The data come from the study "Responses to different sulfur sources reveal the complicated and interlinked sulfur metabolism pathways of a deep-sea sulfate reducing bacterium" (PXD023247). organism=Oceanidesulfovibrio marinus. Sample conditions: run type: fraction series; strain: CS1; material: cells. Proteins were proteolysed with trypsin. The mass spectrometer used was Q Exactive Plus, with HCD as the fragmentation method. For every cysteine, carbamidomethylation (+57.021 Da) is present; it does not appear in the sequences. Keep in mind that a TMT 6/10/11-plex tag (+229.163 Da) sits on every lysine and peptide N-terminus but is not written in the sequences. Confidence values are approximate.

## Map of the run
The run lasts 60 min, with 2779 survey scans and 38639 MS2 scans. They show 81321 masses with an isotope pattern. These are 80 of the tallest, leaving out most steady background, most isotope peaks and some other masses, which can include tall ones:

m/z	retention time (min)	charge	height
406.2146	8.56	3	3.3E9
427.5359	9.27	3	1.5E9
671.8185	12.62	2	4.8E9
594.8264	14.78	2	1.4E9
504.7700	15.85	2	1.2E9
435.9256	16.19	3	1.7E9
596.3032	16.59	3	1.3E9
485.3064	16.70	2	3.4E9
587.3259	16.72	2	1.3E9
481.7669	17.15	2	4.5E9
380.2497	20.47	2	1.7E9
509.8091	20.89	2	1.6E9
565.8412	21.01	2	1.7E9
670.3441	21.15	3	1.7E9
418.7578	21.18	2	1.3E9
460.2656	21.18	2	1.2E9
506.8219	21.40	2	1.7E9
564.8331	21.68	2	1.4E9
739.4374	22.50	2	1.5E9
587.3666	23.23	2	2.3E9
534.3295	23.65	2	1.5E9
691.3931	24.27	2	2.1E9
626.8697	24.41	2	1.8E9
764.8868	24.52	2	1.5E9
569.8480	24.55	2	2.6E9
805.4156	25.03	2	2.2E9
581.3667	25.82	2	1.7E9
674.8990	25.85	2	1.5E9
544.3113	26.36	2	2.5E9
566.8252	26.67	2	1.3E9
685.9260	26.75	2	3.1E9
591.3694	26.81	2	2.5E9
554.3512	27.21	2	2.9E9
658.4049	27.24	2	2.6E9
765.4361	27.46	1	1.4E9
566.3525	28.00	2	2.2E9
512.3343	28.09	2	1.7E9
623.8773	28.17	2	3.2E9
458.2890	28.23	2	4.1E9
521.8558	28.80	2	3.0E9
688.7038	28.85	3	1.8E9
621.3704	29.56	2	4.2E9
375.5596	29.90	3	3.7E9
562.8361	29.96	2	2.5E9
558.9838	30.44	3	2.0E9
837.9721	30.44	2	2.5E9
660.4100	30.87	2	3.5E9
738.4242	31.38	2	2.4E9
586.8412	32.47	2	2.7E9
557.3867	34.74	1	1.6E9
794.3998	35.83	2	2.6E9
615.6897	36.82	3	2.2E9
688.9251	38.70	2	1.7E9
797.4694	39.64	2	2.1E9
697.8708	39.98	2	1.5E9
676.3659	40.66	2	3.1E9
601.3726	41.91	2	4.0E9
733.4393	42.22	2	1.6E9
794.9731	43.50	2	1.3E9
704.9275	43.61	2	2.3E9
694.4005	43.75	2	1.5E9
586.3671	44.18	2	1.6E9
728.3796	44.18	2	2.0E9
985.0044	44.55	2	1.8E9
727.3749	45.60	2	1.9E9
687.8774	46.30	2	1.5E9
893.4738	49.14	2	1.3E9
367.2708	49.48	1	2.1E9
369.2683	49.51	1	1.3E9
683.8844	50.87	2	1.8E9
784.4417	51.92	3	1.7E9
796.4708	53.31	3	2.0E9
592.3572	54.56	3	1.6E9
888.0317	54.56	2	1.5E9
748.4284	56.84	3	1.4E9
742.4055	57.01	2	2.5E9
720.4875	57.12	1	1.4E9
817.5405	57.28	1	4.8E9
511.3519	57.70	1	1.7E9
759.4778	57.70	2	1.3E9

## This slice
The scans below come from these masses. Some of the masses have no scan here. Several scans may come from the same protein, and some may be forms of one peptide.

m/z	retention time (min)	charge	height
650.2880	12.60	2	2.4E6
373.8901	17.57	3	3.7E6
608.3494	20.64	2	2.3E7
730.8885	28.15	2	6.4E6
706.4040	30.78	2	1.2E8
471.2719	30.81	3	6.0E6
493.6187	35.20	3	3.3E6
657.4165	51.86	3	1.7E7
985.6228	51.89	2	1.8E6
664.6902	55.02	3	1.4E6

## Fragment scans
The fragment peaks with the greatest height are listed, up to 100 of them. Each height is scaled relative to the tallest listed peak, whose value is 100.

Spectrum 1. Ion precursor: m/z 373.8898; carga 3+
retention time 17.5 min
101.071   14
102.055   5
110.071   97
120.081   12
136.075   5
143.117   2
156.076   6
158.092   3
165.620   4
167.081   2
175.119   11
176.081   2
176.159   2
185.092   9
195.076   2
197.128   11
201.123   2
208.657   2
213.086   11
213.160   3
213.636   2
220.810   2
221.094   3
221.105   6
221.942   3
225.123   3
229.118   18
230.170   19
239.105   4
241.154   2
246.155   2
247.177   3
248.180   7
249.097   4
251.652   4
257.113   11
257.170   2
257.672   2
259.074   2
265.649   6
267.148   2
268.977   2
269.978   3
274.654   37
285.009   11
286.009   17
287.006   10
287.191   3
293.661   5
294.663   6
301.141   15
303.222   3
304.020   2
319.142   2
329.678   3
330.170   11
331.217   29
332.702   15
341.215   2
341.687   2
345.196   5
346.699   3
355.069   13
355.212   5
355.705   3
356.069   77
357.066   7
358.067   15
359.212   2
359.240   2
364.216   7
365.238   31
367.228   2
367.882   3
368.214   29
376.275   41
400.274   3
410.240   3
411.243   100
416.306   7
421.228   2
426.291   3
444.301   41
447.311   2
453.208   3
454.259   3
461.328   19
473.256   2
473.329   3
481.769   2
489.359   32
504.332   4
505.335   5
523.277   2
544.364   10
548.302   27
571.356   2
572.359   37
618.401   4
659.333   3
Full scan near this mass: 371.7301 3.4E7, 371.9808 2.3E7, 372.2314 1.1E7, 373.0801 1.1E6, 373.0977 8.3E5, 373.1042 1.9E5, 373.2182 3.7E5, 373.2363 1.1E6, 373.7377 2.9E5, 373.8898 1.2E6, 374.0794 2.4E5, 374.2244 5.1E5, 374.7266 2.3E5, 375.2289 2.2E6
Proposed peptides: no confident match

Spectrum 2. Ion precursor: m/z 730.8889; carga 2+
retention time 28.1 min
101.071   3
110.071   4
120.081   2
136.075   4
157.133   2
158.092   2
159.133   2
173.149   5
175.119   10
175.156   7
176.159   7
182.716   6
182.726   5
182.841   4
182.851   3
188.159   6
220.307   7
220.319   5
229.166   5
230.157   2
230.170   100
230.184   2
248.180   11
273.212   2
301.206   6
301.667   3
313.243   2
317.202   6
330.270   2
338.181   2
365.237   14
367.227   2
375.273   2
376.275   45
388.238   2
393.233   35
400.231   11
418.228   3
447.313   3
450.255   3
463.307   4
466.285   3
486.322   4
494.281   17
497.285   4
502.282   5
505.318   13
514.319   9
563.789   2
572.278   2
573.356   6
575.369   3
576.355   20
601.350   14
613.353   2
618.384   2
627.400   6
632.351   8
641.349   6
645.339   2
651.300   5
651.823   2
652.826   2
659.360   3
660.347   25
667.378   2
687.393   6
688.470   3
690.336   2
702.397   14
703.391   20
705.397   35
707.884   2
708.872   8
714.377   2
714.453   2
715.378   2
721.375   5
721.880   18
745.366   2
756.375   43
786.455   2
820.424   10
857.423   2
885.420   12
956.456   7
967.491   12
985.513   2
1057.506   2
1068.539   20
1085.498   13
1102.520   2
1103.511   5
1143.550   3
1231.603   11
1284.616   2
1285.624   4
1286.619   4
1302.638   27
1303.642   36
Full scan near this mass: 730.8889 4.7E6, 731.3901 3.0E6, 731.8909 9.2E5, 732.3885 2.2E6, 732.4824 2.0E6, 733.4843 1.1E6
Proposed peptides:
1) YTFDEAEK [near certain]
Source protein: GAF domain-containing protein (DQK91_11215, A0A6P1ZK94)
Fragment matches: 120.081 -> imm F; 136.075 -> imm Y; 230.170 -> whole tag; 365.237 -> a(1); 376.275 -> y(1); 393.233 -> b(1); 466.285 -> a(2); 494.281 -> b(2); 505.318 -> y(2); 576.355 -> y(3); 613.353 -> a(3); 641.349 -> b(3); 687.393 -> y(4)-H2O; 705.397 -> y(4); 721.880 -> parent-H2O++; 756.375 -> b(4); 820.424 -> y(5); 857.423 -> a(5); 885.420 -> b(5); 956.456 -> b(6); 967.491 -> y(6); 1057.506 -> a(7); 1068.539 -> y(7); 1085.498 -> b(7)

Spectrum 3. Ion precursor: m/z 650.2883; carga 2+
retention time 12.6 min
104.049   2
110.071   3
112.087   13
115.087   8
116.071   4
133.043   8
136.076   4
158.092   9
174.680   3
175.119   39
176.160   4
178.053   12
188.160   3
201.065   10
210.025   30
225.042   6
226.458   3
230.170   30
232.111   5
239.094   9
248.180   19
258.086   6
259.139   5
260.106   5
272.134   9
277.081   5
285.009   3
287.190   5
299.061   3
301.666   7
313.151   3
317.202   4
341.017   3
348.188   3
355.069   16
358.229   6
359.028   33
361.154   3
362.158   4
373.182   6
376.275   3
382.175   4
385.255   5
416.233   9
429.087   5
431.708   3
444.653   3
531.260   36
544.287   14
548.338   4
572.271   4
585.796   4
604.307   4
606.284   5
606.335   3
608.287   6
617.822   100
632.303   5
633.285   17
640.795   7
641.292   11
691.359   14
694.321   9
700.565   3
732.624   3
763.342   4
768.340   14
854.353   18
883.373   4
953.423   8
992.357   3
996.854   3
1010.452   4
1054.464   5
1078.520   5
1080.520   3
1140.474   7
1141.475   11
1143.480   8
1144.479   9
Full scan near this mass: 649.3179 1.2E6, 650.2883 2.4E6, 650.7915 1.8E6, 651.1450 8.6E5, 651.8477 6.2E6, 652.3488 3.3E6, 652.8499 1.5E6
Proposed peptides: no reliable match

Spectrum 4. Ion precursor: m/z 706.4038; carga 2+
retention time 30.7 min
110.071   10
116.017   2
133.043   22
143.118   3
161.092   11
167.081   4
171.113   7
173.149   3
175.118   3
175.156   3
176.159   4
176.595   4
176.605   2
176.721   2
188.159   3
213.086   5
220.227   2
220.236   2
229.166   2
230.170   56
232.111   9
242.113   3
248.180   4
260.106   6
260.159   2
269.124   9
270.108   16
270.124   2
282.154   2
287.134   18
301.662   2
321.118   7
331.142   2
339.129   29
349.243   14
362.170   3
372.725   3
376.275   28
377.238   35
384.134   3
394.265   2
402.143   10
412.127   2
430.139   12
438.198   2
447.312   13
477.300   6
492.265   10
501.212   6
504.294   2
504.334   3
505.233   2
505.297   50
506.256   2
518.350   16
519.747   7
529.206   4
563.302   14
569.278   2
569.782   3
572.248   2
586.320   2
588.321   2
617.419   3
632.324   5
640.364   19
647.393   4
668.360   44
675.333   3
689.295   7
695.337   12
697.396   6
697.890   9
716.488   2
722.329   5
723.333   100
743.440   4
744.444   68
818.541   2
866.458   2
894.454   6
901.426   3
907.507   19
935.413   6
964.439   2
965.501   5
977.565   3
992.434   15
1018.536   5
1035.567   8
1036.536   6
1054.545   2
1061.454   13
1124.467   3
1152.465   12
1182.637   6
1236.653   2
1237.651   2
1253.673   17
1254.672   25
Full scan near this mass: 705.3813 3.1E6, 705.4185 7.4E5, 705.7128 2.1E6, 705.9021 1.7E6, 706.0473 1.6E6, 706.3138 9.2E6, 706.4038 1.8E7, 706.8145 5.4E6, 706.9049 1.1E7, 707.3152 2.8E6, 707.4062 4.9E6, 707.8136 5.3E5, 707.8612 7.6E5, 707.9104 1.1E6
Proposed peptides:
1) FQYPEAAK [near certain]
Source protein: GAF domain-containing protein (DQK91_11215, A0A6P1ZK94)
Fragment matches: 230.170 -> whole tag; 349.243 -> a(1); 372.725 -> y(5)++; 376.275 -> y(1); 377.238 -> b(1); 447.312 -> y(2); 477.300 -> a(2); 505.297 -> b(2); 518.350 -> y(3); 640.364 -> a(3); 647.393 -> y(4); 668.360 -> b(3); 697.396 -> parent-H2O++; 697.890 -> parent-NH3++; 744.444 -> y(5); 866.458 -> a(5); 894.454 -> b(5); 907.507 -> y(6); 1035.567 -> y(7); 1036.536 -> b(7)
Likely interfering peptide: QDMAPEHVCTVLQK (3+), giving 504.334 -> y(2); 617.419 -> y(3); 675.333 -> b(4); 716.488 -> y(4); 901.426 -> b(6); 977.565 -> y(6)

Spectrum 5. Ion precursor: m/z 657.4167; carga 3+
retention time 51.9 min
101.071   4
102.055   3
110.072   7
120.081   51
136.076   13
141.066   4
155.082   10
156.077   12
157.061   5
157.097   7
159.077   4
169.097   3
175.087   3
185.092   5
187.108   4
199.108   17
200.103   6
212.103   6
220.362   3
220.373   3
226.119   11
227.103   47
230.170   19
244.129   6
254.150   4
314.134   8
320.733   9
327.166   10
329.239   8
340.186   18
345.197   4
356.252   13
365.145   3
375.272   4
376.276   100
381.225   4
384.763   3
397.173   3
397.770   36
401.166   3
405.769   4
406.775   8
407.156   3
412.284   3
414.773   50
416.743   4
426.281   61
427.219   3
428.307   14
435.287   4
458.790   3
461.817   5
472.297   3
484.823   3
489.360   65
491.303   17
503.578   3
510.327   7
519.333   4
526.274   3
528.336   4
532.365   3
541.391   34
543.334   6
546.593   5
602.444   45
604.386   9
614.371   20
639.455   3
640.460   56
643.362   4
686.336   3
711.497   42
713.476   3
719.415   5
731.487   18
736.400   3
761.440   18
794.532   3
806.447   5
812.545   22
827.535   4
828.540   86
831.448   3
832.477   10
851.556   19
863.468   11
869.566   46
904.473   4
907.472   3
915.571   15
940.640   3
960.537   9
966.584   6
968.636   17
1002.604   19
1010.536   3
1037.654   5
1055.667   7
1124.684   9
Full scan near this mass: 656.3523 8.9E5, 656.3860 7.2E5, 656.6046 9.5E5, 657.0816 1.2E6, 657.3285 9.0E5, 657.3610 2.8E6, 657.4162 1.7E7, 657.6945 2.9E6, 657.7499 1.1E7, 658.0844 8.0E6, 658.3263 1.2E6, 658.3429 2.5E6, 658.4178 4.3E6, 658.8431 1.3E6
Proposed peptides:
1) VVLVATGVSSPELLK [near certain]
Source protein: HDOD domain-containing protein (DQK91_00545, A0A6P1ZPL7)
Fragment matches: 102.055 -> imm E; 141.066 -> int(TG-H2O); 157.097 -> int(GV); 159.077 -> int(TG); 169.097 -> int(VS-H2O); 185.092 -> int(SP); 187.108 -> int(VS); 199.108 -> int(PE-CO); 226.119 -> int(GVS-H2O); 227.103 -> int(PE); 230.170 -> whole tag; 244.129 -> int(GVS); 314.134 -> int(SPE); 329.239 -> b(1); 340.186 -> int(PEL); 376.276 -> y(1); 401.166 -> int(SSPE); 405.769 -> y(5)-H2O++; 414.773 -> y(5)++; 427.219 -> int(SPEL); 428.307 -> b(2); 489.360 -> y(2); 541.391 -> b(3); 602.444 -> y(3); 640.460 -> b(4); 711.497 -> b(5); 713.476 -> y(4)-H2O; 731.487 -> y(4); 794.532 -> b(6)-H2O; 812.545 -> b(6); 828.540 -> y(5); 851.556 -> b(7)-H2O; 869.566 -> b(7); 915.571 -> y(6); 940.640 -> a(8); 968.636 -> b(8); 1002.604 -> y(7); 1037.654 -> b(9)-H2O; 1055.667 -> b(9); 1124.684 -> b(10)-H2O
Likely interfering peptide: ELAAFAQFGSDLDK (3+), giving 472.297 -> b(2); 491.303 -> y(2); 543.334 -> b(3); 604.386 -> y(3); 614.371 -> b(4); 719.415 -> y(4); 761.440 -> b(5); 806.447 -> y(5); 832.477 -> b(6); 863.468 -> y(6); 960.537 -> b(7); 1010.536 -> y(7)

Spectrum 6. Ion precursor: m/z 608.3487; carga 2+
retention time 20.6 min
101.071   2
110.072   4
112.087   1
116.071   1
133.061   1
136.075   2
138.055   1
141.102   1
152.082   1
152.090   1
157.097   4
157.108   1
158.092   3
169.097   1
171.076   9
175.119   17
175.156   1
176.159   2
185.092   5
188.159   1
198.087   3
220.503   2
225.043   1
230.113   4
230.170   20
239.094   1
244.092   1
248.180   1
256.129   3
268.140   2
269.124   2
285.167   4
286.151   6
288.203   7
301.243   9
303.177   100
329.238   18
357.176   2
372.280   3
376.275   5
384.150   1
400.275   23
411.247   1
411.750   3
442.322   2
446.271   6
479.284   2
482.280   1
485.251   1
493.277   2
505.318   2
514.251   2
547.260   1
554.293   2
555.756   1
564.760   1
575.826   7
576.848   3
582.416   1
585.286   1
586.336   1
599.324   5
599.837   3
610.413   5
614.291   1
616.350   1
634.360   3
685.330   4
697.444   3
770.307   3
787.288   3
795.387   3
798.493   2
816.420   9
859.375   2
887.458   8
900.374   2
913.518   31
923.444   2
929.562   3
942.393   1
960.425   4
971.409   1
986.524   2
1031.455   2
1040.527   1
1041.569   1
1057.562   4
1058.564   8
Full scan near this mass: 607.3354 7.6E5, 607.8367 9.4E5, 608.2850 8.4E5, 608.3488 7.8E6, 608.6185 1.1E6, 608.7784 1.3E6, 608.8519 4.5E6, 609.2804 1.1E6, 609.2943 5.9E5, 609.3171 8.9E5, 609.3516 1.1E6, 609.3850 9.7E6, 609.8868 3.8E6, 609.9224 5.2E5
Proposed peptides:
1) VAPLSTDQR [near certain]
Source protein: GAF domain-containing protein (DQK91_11215, A0A6P1ZK94)
Fragment matches: 101.071 -> imm Q; 112.087 -> imm R-NH3; 141.102 -> int(AP-CO); 157.108 -> y(1)-H2O; 158.092 -> y(1)-NH3; 169.097 -> int(AP); 175.119 -> y(1); 230.170 -> whole tag; 244.092 -> int(DQ); 285.167 -> y(2)-H2O; 286.151 -> y(2)-NH3; 301.243 -> a(1); 303.177 -> y(2); 329.238 -> b(1); 372.280 -> a(2); 400.275 -> b(2); 514.251 -> int(PLSTD); 582.416 -> a(4); 599.837 -> parent-NH3++; 610.413 -> b(4); 697.444 -> b(5); 798.493 -> b(6); 816.420 -> y(7); 887.458 -> y(8); 913.518 -> b(7); 1041.569 -> b(8)

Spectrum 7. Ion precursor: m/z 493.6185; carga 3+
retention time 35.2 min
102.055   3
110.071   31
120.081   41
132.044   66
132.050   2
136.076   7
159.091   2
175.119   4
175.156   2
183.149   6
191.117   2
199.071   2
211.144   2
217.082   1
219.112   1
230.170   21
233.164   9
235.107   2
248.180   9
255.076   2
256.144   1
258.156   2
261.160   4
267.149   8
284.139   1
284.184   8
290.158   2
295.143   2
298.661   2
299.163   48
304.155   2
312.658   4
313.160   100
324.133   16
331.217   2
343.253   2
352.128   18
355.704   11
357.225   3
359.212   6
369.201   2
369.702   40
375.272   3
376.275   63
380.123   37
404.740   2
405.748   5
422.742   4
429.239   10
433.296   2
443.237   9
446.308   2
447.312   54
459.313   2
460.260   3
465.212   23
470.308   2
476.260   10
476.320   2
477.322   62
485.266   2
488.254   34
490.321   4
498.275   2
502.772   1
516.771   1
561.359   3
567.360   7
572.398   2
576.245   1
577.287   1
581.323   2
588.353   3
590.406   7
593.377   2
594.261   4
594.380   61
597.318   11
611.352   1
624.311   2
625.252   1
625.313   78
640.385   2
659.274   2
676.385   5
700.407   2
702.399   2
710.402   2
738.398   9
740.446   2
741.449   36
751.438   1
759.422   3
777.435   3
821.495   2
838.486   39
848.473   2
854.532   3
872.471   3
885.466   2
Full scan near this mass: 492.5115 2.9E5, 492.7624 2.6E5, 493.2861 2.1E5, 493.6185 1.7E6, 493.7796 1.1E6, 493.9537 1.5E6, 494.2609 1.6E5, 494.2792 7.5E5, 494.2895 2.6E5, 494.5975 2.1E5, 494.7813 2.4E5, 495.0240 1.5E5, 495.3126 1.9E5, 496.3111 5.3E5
Proposed peptides:
1) EEHLFFAK [near certain]
Source protein: HDOD domain-containing protein (DQK91_00545, A0A6P1ZPL7)
Fragment matches: 102.055 -> imm E; 110.071 -> imm H; 120.081 -> imm F; 191.117 -> int(FA-CO); 219.112 -> int(FA); 230.170 -> whole tag; 233.164 -> int(LF-CO); 261.160 -> int(LF); 267.149 -> int(FF-CO); 295.143 -> int(FF); 304.155 -> b(3)-H2O++; 313.160 -> b(3)++; 331.217 -> a(1); 359.212 -> b(1); 369.702 -> b(4)++; 376.275 -> y(1); 443.237 -> b(5)++; 447.312 -> y(2); 460.260 -> a(2); 488.254 -> b(2); 516.771 -> b(6)++; 594.380 -> y(3); 597.318 -> a(3); 625.313 -> b(3); 710.402 -> a(4); 738.398 -> b(4); 741.449 -> y(4); 854.532 -> y(5); 885.466 -> b(5)

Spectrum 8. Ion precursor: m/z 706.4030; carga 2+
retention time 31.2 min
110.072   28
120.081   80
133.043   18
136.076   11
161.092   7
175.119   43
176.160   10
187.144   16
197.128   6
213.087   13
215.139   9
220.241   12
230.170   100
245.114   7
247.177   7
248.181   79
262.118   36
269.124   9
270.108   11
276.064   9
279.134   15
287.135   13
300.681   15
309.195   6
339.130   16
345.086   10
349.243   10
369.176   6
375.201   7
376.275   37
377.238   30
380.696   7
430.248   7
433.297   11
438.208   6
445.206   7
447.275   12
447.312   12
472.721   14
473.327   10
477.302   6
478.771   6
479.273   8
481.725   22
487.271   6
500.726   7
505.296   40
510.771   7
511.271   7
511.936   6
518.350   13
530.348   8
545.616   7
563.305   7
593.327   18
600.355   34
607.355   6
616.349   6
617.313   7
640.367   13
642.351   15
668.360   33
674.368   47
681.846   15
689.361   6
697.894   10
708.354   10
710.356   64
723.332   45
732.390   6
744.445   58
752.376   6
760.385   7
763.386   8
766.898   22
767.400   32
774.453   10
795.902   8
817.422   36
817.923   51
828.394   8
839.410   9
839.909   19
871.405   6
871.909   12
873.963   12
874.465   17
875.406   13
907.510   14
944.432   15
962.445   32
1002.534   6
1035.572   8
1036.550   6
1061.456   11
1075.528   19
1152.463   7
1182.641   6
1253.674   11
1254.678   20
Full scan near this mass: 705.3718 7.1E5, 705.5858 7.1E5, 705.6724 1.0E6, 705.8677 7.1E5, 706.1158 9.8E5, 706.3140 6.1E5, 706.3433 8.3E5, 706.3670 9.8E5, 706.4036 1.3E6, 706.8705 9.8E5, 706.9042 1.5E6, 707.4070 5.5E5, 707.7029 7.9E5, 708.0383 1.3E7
Same precursor as scan 4. Shared peaks include scan 4's b(2), b(3), y(1), y(2), y(3), y(5), y(6) and y(7).
Proposed peptides:
1) FQYPEAAK [near certain]
Source protein: GAF domain-containing protein (DQK91_11215, A0A6P1ZK94)
Fragment matches: 120.081 -> imm F; 136.076 -> imm Y; 230.170 -> whole tag; 349.243 -> a(1); 369.176 -> int(PEAA); 376.275 -> y(1); 377.238 -> b(1); 447.312 -> y(2); 477.302 -> a(2); 505.296 -> b(2); 518.350 -> y(3); 640.367 -> a(3); 668.360 -> b(3); 697.894 -> parent-NH3++; 744.445 -> y(5); 907.510 -> y(6); 1035.572 -> y(7)

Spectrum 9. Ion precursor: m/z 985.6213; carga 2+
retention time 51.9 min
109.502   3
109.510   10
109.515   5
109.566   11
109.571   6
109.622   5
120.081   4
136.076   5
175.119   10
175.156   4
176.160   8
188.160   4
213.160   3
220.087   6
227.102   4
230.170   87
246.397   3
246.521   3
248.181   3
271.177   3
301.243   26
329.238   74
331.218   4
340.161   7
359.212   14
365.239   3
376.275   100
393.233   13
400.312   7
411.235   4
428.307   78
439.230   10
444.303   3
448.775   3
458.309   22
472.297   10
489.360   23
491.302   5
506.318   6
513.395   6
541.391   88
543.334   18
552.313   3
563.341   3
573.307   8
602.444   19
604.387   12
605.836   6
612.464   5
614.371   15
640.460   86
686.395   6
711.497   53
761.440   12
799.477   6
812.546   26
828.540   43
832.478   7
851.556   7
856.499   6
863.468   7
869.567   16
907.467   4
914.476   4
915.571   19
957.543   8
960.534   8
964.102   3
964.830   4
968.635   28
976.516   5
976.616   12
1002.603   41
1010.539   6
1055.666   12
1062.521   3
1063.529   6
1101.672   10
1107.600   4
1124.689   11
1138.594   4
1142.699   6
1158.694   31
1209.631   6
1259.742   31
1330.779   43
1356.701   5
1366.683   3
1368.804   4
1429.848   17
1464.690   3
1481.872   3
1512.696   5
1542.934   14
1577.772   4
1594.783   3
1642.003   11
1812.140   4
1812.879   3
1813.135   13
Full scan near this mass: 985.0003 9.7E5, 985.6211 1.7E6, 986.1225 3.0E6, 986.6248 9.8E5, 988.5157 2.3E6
The same neutral mass as scan 5, in a different charge state and at about the same time. Shared peaks include that scan's b(8), b(9), y(1), y(2), y(3), y(5), y(6) and y(7).
Proposed peptides:
1) VVLVATGVSSPELLK [near certain]
Source protein: HDOD domain-containing protein (DQK91_00545, A0A6P1ZPL7)
Fragment matches: 213.160 -> int(VL); 227.102 -> int(PE); 230.170 -> whole tag; 301.243 -> a(1); 329.238 -> b(1); 376.275 -> y(1); 400.312 -> a(2); 428.307 -> b(2); 489.360 -> y(2); 513.395 -> a(3); 541.391 -> b(3); 602.444 -> y(3); 612.464 -> a(4); 640.460 -> b(4); 711.497 -> b(5); 812.546 -> b(6); 828.540 -> y(5); 851.556 -> b(7)-H2O; 869.567 -> b(7); 915.571 -> y(6); 968.635 -> b(8); 976.616 -> parent-H2O++; 1002.603 -> y(7); 1055.666 -> b(9); 1101.672 -> y(8); 1124.689 -> b(10)-H2O; 1142.699 -> b(10); 1158.694 -> y(9); 1259.742 -> y(10); 1330.779 -> y(11); 1368.804 -> b(12); 1429.848 -> y(12); 1481.872 -> b(13); 1542.934 -> y(13); 1642.003 -> y(14)
Likely interfering peptide: ELAAFAQFGSDLDK (2+), giving 472.297 -> b(2); 491.302 -> y(2); 543.334 -> b(3); 604.387 -> y(3); 614.371 -> b(4); 761.440 -> b(5); 832.478 -> b(6); 863.468 -> y(6); 960.534 -> b(7); 1010.539 -> y(7); 1107.600 -> b(8); 1138.594 -> y(8); 1209.631 -> y(9); 1356.701 -> y(10); 1366.683 -> b(11)

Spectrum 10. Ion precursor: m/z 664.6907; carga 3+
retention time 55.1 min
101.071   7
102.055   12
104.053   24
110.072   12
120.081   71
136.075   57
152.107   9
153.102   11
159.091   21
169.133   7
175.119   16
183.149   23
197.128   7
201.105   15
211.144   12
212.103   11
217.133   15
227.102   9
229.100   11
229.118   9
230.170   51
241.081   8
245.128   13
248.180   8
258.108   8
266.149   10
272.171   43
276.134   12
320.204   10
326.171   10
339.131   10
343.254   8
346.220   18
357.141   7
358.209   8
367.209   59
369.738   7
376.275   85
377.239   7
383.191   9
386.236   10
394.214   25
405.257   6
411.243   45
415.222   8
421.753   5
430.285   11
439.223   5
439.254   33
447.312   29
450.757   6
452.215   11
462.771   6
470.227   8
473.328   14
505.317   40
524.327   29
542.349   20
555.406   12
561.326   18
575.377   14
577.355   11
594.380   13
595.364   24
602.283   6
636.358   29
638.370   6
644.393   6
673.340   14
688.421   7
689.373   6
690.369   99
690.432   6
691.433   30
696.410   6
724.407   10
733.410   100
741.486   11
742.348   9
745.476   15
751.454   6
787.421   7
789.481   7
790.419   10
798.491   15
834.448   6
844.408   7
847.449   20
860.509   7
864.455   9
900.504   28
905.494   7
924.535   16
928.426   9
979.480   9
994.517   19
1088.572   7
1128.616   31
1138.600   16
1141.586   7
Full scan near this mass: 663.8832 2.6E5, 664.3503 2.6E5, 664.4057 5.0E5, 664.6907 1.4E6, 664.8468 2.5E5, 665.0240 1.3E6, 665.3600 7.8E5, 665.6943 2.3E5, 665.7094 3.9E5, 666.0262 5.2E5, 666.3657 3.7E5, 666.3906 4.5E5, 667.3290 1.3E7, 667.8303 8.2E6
Proposed peptides:
1) SLMEPILDMPMEK [near certain]
Source protein: HDOD domain-containing protein (DQK91_00545, A0A6P1ZPL7)
Fragment matches: 102.055 -> imm E; 104.053 -> imm M; 230.170 -> whole tag; 367.209 -> y(4)++; 376.275 -> y(1); 430.285 -> b(2); 439.254 -> int(PILD); 505.317 -> y(2); 561.326 -> b(3); 636.358 -> y(3); 690.369 -> b(4); 733.410 -> y(4); 787.421 -> b(5); 864.455 -> y(5); 900.504 -> b(6); 979.480 -> y(6); 1128.616 -> b(8)

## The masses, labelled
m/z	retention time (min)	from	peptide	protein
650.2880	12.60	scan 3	unknown	-
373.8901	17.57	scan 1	unknown	-
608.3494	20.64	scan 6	VAPLSTDQR	GAF domain-containing protein (A0A6P1ZK94)
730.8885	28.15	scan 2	YTFDEAEK	GAF domain-containing protein (A0A6P1ZK94)
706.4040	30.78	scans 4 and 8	FQYPEAAK	GAF domain-containing protein (A0A6P1ZK94)
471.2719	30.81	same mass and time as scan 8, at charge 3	FQYPEAAK	GAF domain-containing protein (A0A6P1ZK94)
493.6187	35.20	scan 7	EEHLFFAK	HDOD domain-containing protein (A0A6P1ZPL7)
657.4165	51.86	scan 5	VVLVATGVSSPELLK	HDOD domain-containing protein (A0A6P1ZPL7)
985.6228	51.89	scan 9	VVLVATGVSSPELLK	HDOD domain-containing protein (A0A6P1ZPL7)
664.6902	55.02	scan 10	SLMEPILDMPMEK	HDOD domain-containing protein (A0A6P1ZPL7)

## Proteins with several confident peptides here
- Scans 2, 4, 6 and 8: 3 peptides of GAF domain-containing protein (DQK91_11215, A0A6P1ZK94). These scans cover residues 102-109, 118-126 and 139-146 of its 186 residues.
- Scans 5, 7, 9 and 10: 3 peptides of HDOD domain-containing protein (DQK91_00545, A0A6P1ZPL7). These scans cover residues 11-18, 166-180 and 329-341 of its 414 residues.